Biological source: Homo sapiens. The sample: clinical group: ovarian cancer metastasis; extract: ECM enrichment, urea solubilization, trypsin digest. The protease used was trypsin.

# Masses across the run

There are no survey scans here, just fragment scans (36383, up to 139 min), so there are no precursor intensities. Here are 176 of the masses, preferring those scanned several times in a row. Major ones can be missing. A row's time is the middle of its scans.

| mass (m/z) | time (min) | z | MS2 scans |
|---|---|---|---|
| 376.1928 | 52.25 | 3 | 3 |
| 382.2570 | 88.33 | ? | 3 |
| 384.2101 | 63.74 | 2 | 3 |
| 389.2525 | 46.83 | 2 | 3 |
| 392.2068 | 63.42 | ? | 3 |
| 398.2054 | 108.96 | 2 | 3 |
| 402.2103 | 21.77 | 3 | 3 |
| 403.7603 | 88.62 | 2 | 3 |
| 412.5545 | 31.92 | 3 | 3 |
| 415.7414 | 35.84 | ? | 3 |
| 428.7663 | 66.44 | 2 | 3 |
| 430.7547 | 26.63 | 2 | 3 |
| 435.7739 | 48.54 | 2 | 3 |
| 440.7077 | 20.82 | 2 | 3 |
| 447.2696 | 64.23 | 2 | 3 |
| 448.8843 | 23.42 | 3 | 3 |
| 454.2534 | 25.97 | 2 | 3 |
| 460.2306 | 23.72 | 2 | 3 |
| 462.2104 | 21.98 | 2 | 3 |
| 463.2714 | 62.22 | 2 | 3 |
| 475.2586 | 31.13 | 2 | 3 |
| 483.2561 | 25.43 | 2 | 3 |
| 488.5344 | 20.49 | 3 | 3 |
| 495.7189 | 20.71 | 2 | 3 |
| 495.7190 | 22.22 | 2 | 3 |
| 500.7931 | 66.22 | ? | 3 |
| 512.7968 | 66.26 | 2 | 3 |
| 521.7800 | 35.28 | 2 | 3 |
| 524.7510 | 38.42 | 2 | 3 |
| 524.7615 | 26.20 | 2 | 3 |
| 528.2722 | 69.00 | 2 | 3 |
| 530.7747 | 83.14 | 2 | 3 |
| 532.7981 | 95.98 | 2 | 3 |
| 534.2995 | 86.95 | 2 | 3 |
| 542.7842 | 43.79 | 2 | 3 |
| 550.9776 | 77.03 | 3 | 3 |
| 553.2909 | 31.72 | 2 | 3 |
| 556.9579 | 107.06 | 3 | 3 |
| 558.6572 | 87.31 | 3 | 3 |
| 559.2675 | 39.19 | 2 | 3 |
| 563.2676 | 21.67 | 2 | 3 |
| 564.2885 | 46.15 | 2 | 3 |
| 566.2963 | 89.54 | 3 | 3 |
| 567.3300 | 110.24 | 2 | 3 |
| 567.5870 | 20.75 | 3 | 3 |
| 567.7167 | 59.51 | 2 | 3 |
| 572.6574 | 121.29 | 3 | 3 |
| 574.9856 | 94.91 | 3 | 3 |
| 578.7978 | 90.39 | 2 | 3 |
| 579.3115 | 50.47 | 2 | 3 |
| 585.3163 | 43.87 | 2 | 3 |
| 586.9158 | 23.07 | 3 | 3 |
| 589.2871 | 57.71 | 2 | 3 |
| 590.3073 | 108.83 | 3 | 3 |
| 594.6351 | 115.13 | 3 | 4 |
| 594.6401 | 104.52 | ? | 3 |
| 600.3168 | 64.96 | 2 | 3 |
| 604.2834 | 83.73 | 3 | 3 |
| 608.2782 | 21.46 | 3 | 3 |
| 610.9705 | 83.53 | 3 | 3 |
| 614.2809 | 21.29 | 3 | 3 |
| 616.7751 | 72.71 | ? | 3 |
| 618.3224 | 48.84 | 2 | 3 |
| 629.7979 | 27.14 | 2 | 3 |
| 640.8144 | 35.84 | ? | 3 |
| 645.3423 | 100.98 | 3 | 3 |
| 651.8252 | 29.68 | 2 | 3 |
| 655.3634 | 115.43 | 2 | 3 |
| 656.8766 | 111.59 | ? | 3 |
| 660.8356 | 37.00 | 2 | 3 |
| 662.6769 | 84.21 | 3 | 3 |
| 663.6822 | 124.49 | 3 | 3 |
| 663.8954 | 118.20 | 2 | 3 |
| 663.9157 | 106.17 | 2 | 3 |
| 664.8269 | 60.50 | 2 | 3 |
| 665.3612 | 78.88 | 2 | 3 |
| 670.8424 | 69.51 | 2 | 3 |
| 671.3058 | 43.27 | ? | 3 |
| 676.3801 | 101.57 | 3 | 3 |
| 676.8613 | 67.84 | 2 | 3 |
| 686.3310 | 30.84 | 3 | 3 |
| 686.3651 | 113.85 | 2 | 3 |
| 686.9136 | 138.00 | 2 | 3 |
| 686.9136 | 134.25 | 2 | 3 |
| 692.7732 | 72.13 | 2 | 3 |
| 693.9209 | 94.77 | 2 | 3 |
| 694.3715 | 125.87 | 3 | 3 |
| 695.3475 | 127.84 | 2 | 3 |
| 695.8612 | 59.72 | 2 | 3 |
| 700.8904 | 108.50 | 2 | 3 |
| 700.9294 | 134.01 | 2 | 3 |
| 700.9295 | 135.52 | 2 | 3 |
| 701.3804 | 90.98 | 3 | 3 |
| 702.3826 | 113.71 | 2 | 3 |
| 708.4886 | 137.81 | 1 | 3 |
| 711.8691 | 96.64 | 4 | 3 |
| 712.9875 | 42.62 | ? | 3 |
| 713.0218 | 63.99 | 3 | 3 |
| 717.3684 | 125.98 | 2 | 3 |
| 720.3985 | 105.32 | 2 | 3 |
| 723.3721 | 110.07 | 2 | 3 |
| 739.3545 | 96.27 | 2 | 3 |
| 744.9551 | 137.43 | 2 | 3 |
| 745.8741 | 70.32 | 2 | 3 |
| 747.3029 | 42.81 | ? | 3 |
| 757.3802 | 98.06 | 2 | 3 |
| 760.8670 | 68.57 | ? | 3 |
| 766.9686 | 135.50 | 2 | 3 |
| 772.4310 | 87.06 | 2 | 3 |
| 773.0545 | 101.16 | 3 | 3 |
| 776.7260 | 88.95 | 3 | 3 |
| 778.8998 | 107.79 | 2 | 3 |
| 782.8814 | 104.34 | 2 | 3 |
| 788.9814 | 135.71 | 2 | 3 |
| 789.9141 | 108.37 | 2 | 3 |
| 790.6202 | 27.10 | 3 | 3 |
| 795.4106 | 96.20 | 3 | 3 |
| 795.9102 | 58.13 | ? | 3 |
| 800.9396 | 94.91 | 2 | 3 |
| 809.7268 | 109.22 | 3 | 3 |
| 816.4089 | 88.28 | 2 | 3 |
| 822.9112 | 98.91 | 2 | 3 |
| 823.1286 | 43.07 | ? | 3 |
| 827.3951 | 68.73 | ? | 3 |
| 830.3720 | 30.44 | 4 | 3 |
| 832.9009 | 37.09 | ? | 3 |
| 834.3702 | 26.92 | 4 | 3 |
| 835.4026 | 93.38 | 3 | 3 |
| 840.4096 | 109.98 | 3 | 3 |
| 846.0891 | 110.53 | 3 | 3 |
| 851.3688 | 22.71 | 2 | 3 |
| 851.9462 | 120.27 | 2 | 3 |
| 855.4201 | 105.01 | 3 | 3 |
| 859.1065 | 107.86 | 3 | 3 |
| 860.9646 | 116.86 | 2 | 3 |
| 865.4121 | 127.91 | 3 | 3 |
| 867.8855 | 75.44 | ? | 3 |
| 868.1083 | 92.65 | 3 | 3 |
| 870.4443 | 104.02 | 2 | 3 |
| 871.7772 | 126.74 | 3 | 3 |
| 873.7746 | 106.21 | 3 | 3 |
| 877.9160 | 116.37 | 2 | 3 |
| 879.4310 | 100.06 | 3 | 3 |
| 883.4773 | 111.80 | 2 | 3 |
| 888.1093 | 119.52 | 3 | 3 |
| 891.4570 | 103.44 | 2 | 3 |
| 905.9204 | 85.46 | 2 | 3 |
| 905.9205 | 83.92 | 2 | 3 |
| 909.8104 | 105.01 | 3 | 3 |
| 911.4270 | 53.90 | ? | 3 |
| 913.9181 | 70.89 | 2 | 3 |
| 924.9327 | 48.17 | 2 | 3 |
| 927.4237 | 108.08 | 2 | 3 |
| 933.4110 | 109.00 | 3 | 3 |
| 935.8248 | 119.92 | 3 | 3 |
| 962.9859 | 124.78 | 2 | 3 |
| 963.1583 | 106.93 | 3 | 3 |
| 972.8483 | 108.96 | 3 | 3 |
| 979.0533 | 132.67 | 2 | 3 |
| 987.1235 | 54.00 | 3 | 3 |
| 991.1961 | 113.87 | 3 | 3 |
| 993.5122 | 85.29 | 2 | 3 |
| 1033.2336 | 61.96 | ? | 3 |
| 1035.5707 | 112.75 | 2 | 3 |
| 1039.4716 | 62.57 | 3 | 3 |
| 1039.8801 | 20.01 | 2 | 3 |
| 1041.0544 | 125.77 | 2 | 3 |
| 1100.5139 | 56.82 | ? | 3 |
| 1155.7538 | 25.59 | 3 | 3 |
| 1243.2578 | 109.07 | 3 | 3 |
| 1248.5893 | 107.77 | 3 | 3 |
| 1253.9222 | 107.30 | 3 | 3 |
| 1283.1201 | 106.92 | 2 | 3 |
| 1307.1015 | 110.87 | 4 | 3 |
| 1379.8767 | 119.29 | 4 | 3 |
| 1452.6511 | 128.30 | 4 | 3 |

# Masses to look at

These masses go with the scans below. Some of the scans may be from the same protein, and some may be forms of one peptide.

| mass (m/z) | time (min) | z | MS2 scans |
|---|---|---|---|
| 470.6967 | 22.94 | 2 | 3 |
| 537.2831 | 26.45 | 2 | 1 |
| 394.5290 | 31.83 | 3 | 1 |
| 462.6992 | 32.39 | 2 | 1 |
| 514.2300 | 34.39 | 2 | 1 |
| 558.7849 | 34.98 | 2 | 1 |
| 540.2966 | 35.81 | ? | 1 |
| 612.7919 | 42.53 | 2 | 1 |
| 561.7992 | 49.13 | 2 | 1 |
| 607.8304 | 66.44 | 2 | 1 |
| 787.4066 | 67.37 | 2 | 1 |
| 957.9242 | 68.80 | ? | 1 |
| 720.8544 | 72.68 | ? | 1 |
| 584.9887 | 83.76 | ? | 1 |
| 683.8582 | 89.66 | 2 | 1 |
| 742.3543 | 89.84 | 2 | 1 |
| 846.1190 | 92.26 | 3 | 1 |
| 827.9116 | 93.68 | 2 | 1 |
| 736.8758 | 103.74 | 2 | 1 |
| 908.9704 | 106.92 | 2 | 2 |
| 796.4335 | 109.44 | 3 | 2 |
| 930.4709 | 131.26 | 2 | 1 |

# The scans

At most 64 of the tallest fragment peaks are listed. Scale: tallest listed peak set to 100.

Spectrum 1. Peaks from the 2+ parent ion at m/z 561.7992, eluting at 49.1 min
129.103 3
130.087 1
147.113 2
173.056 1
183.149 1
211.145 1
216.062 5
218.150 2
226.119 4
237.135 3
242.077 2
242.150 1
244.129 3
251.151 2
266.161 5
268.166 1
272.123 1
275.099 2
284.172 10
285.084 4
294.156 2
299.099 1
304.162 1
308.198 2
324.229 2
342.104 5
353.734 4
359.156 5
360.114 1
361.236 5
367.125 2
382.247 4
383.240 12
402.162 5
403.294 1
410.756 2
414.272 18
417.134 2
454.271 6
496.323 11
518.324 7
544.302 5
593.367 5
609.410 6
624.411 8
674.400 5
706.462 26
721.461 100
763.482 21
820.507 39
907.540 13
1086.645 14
Annotation: 147.113 (y_1), 284.172 (y_2), 383.240 (y_3), 496.323 (y_4), 609.410 (y_5), 706.462 (y_6), 353.734 (y_6++), 763.482 (y_7), 382.247 (y_7++), 820.507 (y_8), 410.756 (y_8++), 907.540 (y_9), 454.271 (y_9++), 216.062 (b_2), 360.114 (b_4), 417.134 (b_5), 129.103 (y_1-H2O), 130.087 (y_1-NH3), 266.161 (y_2-H2O), 285.084 (b_3-H2O), 342.104 (b_4-H2O), 275.099 (a_3), 183.149 (int. PL-CO), 211.145 (int. PL), 237.135 (int. VH), 268.166 (int. GPL), 324.229 (int. PLI)
First choice: [Carbamyl]-GDSGGPLIVHK [fairly confident]

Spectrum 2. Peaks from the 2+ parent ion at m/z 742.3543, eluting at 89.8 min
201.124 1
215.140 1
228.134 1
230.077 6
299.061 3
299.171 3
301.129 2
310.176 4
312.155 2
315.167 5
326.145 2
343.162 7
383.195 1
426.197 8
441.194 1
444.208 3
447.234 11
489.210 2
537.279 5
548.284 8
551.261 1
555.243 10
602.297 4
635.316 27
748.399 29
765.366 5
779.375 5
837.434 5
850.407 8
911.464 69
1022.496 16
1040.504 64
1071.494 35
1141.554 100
Annotation: 310.176 (y_2), 447.234 (y_3), 548.284 (y_4), 635.316 (y_5), 748.399 (y_6), 911.464 (y_7), 1040.504 (y_8), 1141.554 (y_9), 230.077 (b_2), 343.162 (b_3), 444.208 (b_4), 1022.496 (y_8-H2O), 426.197 (b_4-H2O), 555.243 (b_5-H2O), 315.167 (a_3), 201.124 (int. LS), 215.140 (int. LT), 301.129 (int. HY), 326.145 (int. STH), 489.210 (int. STHY)
First choice: [Carbamyl]-ADLTEYLSTHYK [leaning]

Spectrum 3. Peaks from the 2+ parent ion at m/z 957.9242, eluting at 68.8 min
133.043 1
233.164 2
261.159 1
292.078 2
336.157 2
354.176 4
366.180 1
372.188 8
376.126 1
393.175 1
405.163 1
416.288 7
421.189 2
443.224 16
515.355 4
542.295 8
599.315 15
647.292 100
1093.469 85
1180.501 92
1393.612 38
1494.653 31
Annotation: 647.292 (y_5), 1093.469 (y_9), 1180.501 (y_10), 1393.612 (y_13), 1494.653 (y_14), 261.159 (b_2), 421.189 (b_3), 233.164 (a_2), 376.126 (int. NTC[Carbamidomethyl]), 133.043 (imm(C(cam)))
First choice: FLC[Carbamidomethyl]TGGVSPYADPNTC[Carbamidomethyl]R [fairly confident]

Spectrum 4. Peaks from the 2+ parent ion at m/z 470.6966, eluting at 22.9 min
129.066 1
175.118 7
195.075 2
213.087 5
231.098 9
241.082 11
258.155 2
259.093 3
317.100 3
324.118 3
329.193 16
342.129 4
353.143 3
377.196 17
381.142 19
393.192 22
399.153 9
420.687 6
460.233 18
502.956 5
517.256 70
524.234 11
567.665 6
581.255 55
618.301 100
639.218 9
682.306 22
Annotation: 175.118 (y_1), 393.192 (y_3), 524.234 (y_4), 581.255 (y_5), 682.306 (y_6), 259.093 (b_2), 258.155 (y_2-CH4SO), 329.193 (y_3-CH4SO), 460.233 (y_4-CH4SO), 517.256 (y_5-CH4SO), 618.301 (y_6-CH4SO), 241.082 (b_2-H2O), 342.129 (b_3-H2O), 399.153 (b_4-H2O), 231.098 (a_2)
First choice: EETGMAM[Oxidation]R [leaning]; EETGM[Oxidation]AMR [doubtful]
Localization is not certain.

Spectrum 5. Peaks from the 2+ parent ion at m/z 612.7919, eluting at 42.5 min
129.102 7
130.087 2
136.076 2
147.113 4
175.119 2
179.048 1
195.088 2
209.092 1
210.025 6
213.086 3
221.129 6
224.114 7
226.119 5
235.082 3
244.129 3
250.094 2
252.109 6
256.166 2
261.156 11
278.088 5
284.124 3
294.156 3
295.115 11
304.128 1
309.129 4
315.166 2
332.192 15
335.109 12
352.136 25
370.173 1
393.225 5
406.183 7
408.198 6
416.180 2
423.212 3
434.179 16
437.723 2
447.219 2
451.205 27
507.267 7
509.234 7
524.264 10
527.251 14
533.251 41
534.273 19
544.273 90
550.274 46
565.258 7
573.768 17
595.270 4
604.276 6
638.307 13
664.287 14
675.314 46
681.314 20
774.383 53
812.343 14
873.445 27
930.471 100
Annotation: 147.113 (y_1), 261.156 (y_2), 332.192 (y_3), 447.219 (y_4), 544.273 (y_5), 675.314 (y_6), 774.383 (y_7), 873.445 (y_8), 930.471 (y_9), 534.273 (y_10++), 295.115 (b_2), 352.136 (b_3), 451.205 (b_4), 550.274 (b_5), 681.314 (b_6), 129.102 (y_1-H2O), 130.087 (y_1-NH3), 244.129 (y_2-NH3), 315.166 (y_3-NH3), 527.251 (y_5-NH3), 278.088 (b_2-NH3), 335.109 (b_3-NH3), 434.179 (b_4-NH3), 533.251 (b_5-NH3), 664.287 (b_6-NH3), 423.212 (a_4), 604.276 (precursor-NH3++), 195.088 (int. HG), 213.086 (int. PD), 256.166 (int. GVV), 284.124 (int. PDA), 294.156 (int. HGV), 393.225 (int. HGVV)
First choice: [Carbamyl]-NHGVVMPDANK [fairly confident]

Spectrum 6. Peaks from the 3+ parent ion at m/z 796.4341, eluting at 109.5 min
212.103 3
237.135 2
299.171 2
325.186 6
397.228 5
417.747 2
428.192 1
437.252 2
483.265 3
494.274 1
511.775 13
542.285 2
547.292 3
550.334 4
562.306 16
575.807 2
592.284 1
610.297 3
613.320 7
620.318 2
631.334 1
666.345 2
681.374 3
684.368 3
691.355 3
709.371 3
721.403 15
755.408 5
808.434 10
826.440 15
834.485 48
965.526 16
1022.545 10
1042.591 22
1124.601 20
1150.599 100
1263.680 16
Annotation: 613.320 (y_6), 684.368 (y_7), 755.408 (y_8), 826.440 (y_9), 1124.601 (y_12), 237.135 (b_2), 437.252 (b_4), 550.334 (b_5), 721.403 (b_8), 834.485 (b_9), 417.747 (b_9++), 965.526 (b_10), 483.265 (b_10++), 1022.545 (b_11), 511.775 (b_11++), 547.292 (b_12++), 1150.599 (b_13), 575.807 (b_13++), 1263.680 (b_14), 494.274 (y_5-H2O), 666.345 (y_7-H2O), 808.434 (y_9-H2O), 299.171 (int. AQV)
First choice: HVTVIGGGLMGAGIAQVAAATGHTVV [confident]

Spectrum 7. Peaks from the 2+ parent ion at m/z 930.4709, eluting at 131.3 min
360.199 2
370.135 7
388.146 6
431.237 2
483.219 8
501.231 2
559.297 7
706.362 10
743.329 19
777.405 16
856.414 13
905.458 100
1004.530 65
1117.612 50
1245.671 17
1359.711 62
Annotation: 360.199 (y_3), 431.237 (y_4), 559.297 (y_6), 706.362 (y_7), 777.405 (y_8), 905.458 (y_10), 1004.530 (y_11), 1117.612 (y_12), 1245.671 (y_13), 1359.711 (y_14), 388.146 (b_3), 501.231 (b_4), 743.329 (b_6), 856.414 (b_7), 370.135 (b_3-H2O), 483.219 (b_4-H2O)
First choice: [Carbamyl]-ENTLNQLVGAAFGAAGQR [fairly confident]

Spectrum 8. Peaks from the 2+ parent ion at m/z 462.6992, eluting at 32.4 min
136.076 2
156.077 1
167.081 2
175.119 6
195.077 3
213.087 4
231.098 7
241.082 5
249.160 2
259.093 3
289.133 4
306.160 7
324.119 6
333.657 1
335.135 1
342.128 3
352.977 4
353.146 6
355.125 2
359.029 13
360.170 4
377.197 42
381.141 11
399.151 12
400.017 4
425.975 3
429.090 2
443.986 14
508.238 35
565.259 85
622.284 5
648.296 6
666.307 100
Annotation: 175.119 (y_1), 306.160 (y_2), 377.197 (y_3), 508.238 (y_4), 565.259 (y_5), 666.307 (y_6), 333.657 (y_6++), 259.093 (b_2), 289.133 (y_2-NH3), 360.170 (y_3-NH3), 648.296 (y_6-H2O), 241.082 (b_2-H2O), 342.128 (b_3-H2O), 399.151 (b_4-H2O), 231.098 (a_2)
First choice: EETGMAMR [confident]

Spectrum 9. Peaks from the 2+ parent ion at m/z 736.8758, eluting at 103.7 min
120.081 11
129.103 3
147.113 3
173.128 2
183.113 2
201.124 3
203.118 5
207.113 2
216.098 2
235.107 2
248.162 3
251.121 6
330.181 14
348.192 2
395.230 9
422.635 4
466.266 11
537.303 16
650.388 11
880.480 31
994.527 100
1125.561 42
Annotation: 147.113 (y_1), 248.162 (y_2), 395.230 (y_3), 466.266 (y_4), 537.303 (y_5), 650.388 (y_6), 880.480 (y_8), 994.527 (y_9), 1125.561 (y_10), 201.124 (b_2), 348.192 (b_3), 129.103 (y_1-H2O), 183.113 (b_2-H2O), 330.181 (b_3-H2O), 173.128 (a_2), 207.113 (int. SF-CO), 216.098 (int. NT), 235.107 (int. SF), 120.081 (imm(F))
First choice: LSFMNTELAAFTK [confident]

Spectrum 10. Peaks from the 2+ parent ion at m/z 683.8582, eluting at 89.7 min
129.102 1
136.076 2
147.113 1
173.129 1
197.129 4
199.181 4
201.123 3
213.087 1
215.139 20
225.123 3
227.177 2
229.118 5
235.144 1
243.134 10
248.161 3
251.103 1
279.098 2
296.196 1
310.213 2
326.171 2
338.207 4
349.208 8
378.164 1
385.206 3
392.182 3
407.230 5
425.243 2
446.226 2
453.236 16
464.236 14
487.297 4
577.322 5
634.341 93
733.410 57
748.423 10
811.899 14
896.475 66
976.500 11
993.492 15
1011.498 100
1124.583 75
Annotation: 147.113 (y_1), 248.161 (y_2), 349.208 (y_3), 464.236 (y_4), 577.322 (y_5), 634.341 (y_6), 733.410 (y_7), 896.475 (y_8), 1011.498 (y_9), 1124.583 (y_10), 243.134 (b_2), 129.102 (y_1-H2O), 446.226 (y_4-H2O), 993.492 (y_9-H2O), 225.123 (b_2-H2O), 338.207 (b_3-H2O), 453.236 (b_4-H2O), 215.139 (a_2), 199.181 (int. LL-CO), 201.123 (int. LD-CO), 227.177 (int. LL), 229.118 (int. LD), 251.103 (int. DY-CO), 279.098 (int. DY), 378.164 (int. DYV), 385.206 (int. VGLD), 392.182 (int. LDY), 136.076 (imm(Y))
First choice: ELLDYVGLDTTK [confident]

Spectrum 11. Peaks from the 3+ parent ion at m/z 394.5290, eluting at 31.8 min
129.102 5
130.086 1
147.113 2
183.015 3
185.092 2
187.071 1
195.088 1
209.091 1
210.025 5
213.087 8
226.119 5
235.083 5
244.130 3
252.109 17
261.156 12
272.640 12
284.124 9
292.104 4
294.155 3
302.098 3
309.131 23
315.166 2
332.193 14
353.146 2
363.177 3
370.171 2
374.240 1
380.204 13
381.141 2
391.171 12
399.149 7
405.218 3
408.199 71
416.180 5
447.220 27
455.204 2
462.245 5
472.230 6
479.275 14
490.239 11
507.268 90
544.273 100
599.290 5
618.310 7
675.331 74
Against scan 5, this peptide measures about 43.00 Da lighter. The peaks in common include that scan's y_1, y_2, y_3, y_4 and y_5. Shifted by that mass: that scan's b_2 to 252.109, b_3 to 309.131, b_4 to 408.199, b_5 to 507.268.
Annotation: 147.113 (y_1), 261.156 (y_2), 332.193 (y_3), 447.220 (y_4), 544.273 (y_5), 272.640 (y_5++), 252.109 (b_2), 309.131 (b_3), 408.199 (b_4), 507.268 (b_5), 129.102 (y_1-H2O), 130.086 (y_1-NH3), 244.130 (y_2-NH3), 315.166 (y_3-NH3), 235.083 (b_2-NH3), 292.104 (b_3-NH3), 391.171 (b_4-NH3), 490.239 (b_5-NH3), 380.204 (a_4), 479.275 (a_5), 185.092 (int. PD-CO), 187.071 (int. DA), 195.088 (int. HG), 213.087 (int. PD), 284.124 (int. PDA), 294.155 (int. HGV)
First choice: NHGVVMPDANK [confident]

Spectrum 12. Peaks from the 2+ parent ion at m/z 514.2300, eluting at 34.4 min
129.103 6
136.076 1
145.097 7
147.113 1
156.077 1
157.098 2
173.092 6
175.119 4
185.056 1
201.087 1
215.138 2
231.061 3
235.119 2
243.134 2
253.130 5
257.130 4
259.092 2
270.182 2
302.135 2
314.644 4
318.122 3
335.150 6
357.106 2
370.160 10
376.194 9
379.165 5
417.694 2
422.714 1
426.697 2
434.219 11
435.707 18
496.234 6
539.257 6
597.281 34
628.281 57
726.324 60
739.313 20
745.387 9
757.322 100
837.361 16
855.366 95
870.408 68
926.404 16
Annotation: 175.119 (y_1), 335.150 (y_2), 434.219 (y_3), 597.281 (y_4), 726.324 (y_5), 855.366 (y_6), 926.404 (y_7), 173.092 (b_2), 302.135 (b_3), 318.122 (y_2-NH3), 837.361 (y_6-H2O), 145.097 (a_2), 201.087 (int. AE), 259.092 (int. EE), 136.076 (imm(Y))
First choice: TAEEYVC[Carbamidomethyl]R [confident]

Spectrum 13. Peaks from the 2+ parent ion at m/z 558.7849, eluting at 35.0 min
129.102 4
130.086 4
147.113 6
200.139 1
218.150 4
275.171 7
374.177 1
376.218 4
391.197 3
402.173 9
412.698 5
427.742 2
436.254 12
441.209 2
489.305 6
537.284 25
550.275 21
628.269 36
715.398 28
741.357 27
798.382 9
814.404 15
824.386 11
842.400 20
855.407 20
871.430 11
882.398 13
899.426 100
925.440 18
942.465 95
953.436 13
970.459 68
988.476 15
Annotation: 147.113 (y_1), 218.150 (y_2), 275.171 (y_3), 376.218 (y_4), 489.305 (y_5), 715.398 (y_7), 436.254 (y_8++), 402.173 (b_3), 628.269 (b_5), 741.357 (b_6), 842.400 (b_7), 899.426 (b_8), 970.459 (b_9), 129.102 (y_1-H2O), 130.086 (y_1-NH3), 200.139 (y_2-H2O), 427.742 (y_8-NH3++), 824.386 (b_7-H2O), 412.698 (b_7-H2O++), 882.398 (b_8-NH3), 441.209 (b_8-H2O++), 953.436 (b_9-NH3), 374.177 (a_3), 814.404 (a_7), 871.430 (a_8), 942.465 (a_9), 550.275 (precursor-NH3++)
First choice: [Carbamyl]-SDRPELTGAK [fairly confident]

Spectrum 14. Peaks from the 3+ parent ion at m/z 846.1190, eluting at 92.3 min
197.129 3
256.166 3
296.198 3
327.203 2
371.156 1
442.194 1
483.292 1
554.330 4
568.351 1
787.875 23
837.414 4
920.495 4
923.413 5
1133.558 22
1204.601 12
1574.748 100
Annotation: 923.413 (y_8), 1133.558 (y_10), 1204.601 (y_11), 1574.748 (y_15), 787.875 (y_15++), 837.414 (y_16++), 256.166 (b_3), 568.351 (b_7), 197.129 (int. VP), 296.198 (int. VPV), 327.203 (int. AIAA), 371.156 (int. PGTD), 442.194 (int. PGTDA)
First choice: AIAIAAGVPVVPGTDAPITSLHEAHE [fairly confident]

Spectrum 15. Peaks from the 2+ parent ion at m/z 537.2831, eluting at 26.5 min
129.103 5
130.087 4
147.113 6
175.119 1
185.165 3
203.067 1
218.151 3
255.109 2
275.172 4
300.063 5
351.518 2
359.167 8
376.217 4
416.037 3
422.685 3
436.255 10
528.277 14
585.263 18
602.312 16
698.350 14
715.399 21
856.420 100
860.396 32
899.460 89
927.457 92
Compared with scan 13, this peptide measures about 43.00 Da lighter. Recurring here: scan 13's y_1, y_2, y_3, y_4, y_7 and y_8++. Moved by the same mass: scan 13's b_3 to 359.167, b_5 to 585.263, b_6 to 698.350, b_8 to 856.420, b_9 to 927.457.
Annotation: 147.113 (y_1), 218.151 (y_2), 275.172 (y_3), 376.217 (y_4), 715.399 (y_7), 436.255 (y_8++), 203.067 (b_2), 359.167 (b_3), 585.263 (b_5), 698.350 (b_6), 856.420 (b_8), 927.457 (b_9), 129.103 (y_1-H2O), 130.087 (y_1-NH3), 899.460 (a_9), 528.277 (precursor-H2O++)
First choice: SDRPELTGAK [confident]

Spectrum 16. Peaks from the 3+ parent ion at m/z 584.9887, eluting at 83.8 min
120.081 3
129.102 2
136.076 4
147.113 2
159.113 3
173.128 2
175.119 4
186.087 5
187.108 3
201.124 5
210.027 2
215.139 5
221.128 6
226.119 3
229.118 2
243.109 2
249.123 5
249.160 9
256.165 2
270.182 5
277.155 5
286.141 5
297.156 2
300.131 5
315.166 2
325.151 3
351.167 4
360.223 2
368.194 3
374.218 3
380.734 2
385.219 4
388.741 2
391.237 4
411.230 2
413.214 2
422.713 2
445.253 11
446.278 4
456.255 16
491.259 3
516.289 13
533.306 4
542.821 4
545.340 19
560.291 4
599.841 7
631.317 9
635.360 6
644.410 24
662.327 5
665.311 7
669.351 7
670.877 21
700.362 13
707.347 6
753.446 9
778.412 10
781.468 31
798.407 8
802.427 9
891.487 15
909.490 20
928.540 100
Annotation: 175.119 (y_1), 446.278 (y_4), 545.340 (y_5), 644.410 (y_6), 781.468 (y_7), 391.237 (y_7++), 928.540 (y_8), 542.821 (y_10++), 599.841 (y_11++), 635.360 (y_12++), 670.877 (y_13++), 186.087 (b_2), 300.131 (b_3), 413.214 (b_4), 456.255 (y_8-NH3++), 385.219 (a_4), 173.128 (int. VT-CO), 201.124 (int. VT), 243.109 (int. ANG), 256.165 (int. IAA), 120.081 (imm(F))
First choice: ANNIAANGVFHVVTGLR [confident]

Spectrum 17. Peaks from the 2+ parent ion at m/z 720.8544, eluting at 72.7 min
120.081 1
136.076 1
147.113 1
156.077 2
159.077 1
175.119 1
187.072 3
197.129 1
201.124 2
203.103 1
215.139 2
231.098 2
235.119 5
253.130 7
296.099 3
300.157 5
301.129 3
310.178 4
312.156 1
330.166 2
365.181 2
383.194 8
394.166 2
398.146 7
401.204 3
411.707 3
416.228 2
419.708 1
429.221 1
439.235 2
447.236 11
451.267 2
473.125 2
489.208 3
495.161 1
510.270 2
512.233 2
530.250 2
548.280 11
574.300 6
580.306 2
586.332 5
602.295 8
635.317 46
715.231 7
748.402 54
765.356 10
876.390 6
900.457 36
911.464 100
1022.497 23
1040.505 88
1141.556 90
Annotation: 147.113 (y_1), 310.178 (y_2), 447.236 (y_3), 548.280 (y_4), 635.317 (y_5), 748.402 (y_6), 911.464 (y_7), 1040.505 (y_8), 1141.556 (y_9), 187.072 (b_2), 300.157 (b_3), 401.204 (b_4), 530.250 (b_5), 1022.497 (y_8-H2O), 383.194 (b_4-H2O), 512.233 (b_5-H2O), 159.077 (a_2), 197.129 (int. LT-H2O), 201.124 (int. LS), 203.103 (int. TE-CO), 215.139 (int. LT), 231.098 (int. TE), 301.129 (int. HY), 312.156 (int. DLT-H2O), 330.166 (int. DLT), 489.208 (int. STHY), 136.076 (imm(Y))
First choice: ADLTEYLSTHYK [confident]

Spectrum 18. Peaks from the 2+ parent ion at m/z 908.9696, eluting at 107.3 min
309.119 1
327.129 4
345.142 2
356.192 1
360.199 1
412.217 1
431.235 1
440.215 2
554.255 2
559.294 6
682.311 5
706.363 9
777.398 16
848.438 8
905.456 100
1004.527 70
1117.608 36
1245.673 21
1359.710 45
Compared with scan 7, the neutral mass is about 43.00 Da lighter. Shared peaks include scan 7's y_6, y_7, y_8, y_10, y_11, y_12, y_13 and y_14. Shifted by that mass: that scan's b_3 to 345.142.
Annotation: 360.199 (y_3), 431.235 (y_4), 559.294 (y_6), 706.363 (y_7), 777.398 (y_8), 848.438 (y_9), 905.456 (y_10), 1004.527 (y_11), 1117.608 (y_12), 1245.673 (y_13), 1359.710 (y_14), 345.142 (b_3), 327.129 (b_3-H2O), 440.215 (b_4-H2O), 554.255 (b_5-H2O), 682.311 (b_6-H2O), 356.192 (int. LNQ)
First choice: ENTLNQLVGAAFGAAGQR [confident]

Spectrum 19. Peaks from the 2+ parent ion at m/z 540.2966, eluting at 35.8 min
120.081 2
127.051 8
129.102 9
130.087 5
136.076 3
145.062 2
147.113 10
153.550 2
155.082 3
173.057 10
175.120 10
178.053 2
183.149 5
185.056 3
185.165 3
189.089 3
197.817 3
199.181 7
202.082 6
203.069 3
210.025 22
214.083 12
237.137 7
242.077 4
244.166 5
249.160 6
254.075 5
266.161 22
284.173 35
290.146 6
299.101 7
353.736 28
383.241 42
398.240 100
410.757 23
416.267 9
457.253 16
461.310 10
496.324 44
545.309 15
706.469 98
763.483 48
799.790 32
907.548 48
Relative to scan 1, this peptide measures about 43.01 Da lighter. The peaks in common include scan 1's y_2, y_3, y_4, y_6, y_6++, y_7, y_8++ and y_9. Shifted by that mass: scan 1's b_2 to 173.057.
Annotation: 147.113 (y_1), 284.173 (y_2), 383.241 (y_3), 496.324 (y_4), 706.469 (y_6), 353.736 (y_6++), 763.483 (y_7), 410.757 (y_8++), 907.548 (y_9), 173.057 (b_2), 129.102 (y_1-H2O), 130.087 (y_1-NH3), 266.161 (y_2-H2O), 242.077 (b_3-H2O), 299.101 (b_4-H2O), 145.062 (a_2), 155.082 (int. GP), 202.082 (int. SGG), 237.137 (int. VH)
First choice: GDSGGPLIVHK [confident]

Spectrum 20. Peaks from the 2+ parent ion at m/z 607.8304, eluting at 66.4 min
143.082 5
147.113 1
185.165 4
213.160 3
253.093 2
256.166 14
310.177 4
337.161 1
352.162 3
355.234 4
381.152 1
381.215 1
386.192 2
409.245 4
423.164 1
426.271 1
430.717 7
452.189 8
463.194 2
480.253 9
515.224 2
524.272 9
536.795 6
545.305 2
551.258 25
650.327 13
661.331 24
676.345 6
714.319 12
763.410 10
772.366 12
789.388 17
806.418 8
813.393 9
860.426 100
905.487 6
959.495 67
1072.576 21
Annotation: 147.113 (y_1), 310.177 (y_2), 409.245 (y_3), 524.272 (y_4), 661.331 (y_5), 789.388 (y_6), 860.426 (y_7), 430.717 (y_7++), 959.495 (y_8), 480.253 (y_8++), 1072.576 (y_9), 536.795 (y_9++), 143.082 (b_1), 256.166 (b_2), 355.234 (b_3), 426.271 (b_4), 806.418 (b_7), 905.487 (b_8), 772.366 (y_6-NH3), 386.192 (y_6-H2O++), 185.165 (int. LV-CO), 213.160 (int. LV), 253.093 (int. HD), 337.161 (int. AQH), 352.162 (int. HDV), 381.152 (int. QHD), 452.189 (int. AQHD), 515.224 (int. HDVY)
First choice: [Carbamyl]-VLVAQHDVYK [leaning]

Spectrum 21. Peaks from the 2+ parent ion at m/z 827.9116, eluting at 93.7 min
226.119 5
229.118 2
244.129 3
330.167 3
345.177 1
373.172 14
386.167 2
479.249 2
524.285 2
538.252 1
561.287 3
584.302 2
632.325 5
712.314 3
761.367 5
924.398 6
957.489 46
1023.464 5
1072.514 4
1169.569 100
Annotation: 561.287 (y_5), 632.325 (y_6), 761.367 (y_7), 957.489 (y_9), 479.249 (y_9++), 1072.514 (y_10), 1169.569 (y_11), 244.129 (b_2), 373.172 (b_3), 226.119 (b_2-H2O), 345.177 (a_3), 229.118 (int. VE), 538.252 (int. PDPVE)
First choice: [Carbamyl]-TVEIPDPVEAGEEVK [fairly confident]

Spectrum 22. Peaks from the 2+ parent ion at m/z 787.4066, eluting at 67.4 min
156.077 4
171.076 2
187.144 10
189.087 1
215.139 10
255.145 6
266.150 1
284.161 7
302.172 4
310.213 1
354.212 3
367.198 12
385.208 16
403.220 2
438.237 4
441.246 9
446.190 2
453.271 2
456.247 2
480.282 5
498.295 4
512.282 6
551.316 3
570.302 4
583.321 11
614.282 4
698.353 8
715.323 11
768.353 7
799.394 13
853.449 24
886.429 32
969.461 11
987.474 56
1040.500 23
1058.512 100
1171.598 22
Annotation: 156.077 (y_1), 255.145 (y_2), 354.212 (y_3), 441.246 (y_4), 512.282 (y_5), 583.321 (y_6), 698.353 (y_7), 799.394 (y_8), 886.429 (y_9), 987.474 (y_10), 1058.512 (y_11), 1171.598 (y_12), 215.139 (b_2), 302.172 (b_3), 403.220 (b_4), 969.461 (y_10-H2O), 1040.500 (y_11-H2O), 284.161 (b_3-H2O), 385.208 (b_4-H2O), 498.295 (b_5-H2O), 187.144 (a_2), 171.076 (int. ST-H2O), 189.087 (int. ST)
First choice: TLSTIATSTDAASVVH [confident]

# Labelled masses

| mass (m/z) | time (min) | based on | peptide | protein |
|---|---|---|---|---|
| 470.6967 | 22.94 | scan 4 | EETGMAM[Oxidation]R (site uncertain) | TGM2 |
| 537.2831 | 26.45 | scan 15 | SDRPELTGAK | ETFA |
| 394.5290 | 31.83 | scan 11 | NHGVVMPDANK | ALDH6A1 |
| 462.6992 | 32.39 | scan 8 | EETGMAMR | TGM2 |
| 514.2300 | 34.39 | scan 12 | TAEEYVC[Carbamidomethyl]R | TGM2 |
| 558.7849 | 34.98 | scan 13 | [Carbamyl]-SDRPELTGAK | ETFA |
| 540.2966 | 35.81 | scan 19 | GDSGGPLIVHK | CFB |
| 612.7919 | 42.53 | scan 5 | [Carbamyl]-NHGVVMPDANK | ALDH6A1 |
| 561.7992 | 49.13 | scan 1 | [Carbamyl]-GDSGGPLIVHK | CFB |
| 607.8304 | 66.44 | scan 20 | [Carbamyl]-VLVAQHDVYK (uncertain) | ETFA, if the peptide is right |
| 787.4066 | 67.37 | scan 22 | TLSTIATSTDAASVVH | HADH |
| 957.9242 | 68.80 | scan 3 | FLC[Carbamidomethyl]TGGVSPYADPNTC[Carbamidomethyl]R | CFB |
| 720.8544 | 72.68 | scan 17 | ADLTEYLSTHYK | UQCRC1 |
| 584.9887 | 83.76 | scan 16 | ANNIAANGVFHVVTGLR | STAB1 |
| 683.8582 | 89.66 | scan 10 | ELLDYVGLDTTK | HADH |
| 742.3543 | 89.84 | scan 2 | [Carbamyl]-ADLTEYLSTHYK (uncertain) | UQCRC1, if the peptide is right |
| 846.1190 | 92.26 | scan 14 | AIAIAAGVPVVPGTDAPITSLHEAHE | PC |
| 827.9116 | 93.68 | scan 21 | [Carbamyl]-TVEIPDPVEAGEEVK | TGM2 |
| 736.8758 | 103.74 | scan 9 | LSFMNTELAAFTK | S100A11 |
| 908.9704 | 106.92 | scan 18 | ENTLNQLVGAAFGAAGQR | ALDH6A1 |
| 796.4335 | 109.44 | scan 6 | HVTVIGGGLMGAGIAQVAAATGHTVV | HADH |
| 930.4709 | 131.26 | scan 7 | [Carbamyl]-ENTLNQLVGAAFGAAGQR | ALDH6A1 |

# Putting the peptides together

- Scans 1, 3 and 19: 2 peptides of Complement factor B (CFB, P00751). These scans cover residues 680-707 of its 764 residues.
- Scans 4, 8, 12 and 21: 3 peptides of Protein-glutamine gamma-glutamyltransferase 2 (TGM2, P21980). These scans cover residues 469-476, 499-506 and 635-649 of its 687 residues.
- Scans 5, 7, 11 and 18: 2 peptides of Methylmalonate-semialdehyde/malonate-semialdehyde dehydrogenase [acylating], mitochondrial (ALDH6A1, Q02252). These scans cover residues 288-316 of its 535 residues.
- Scans 6, 10 and 22: 3 peptides of Hydroxyacyl-coenzyme A dehydrogenase, mitochondrial (HADH, Q16836). These scans cover residues 29-54, 96-111 and 260-271 of its 314 residues.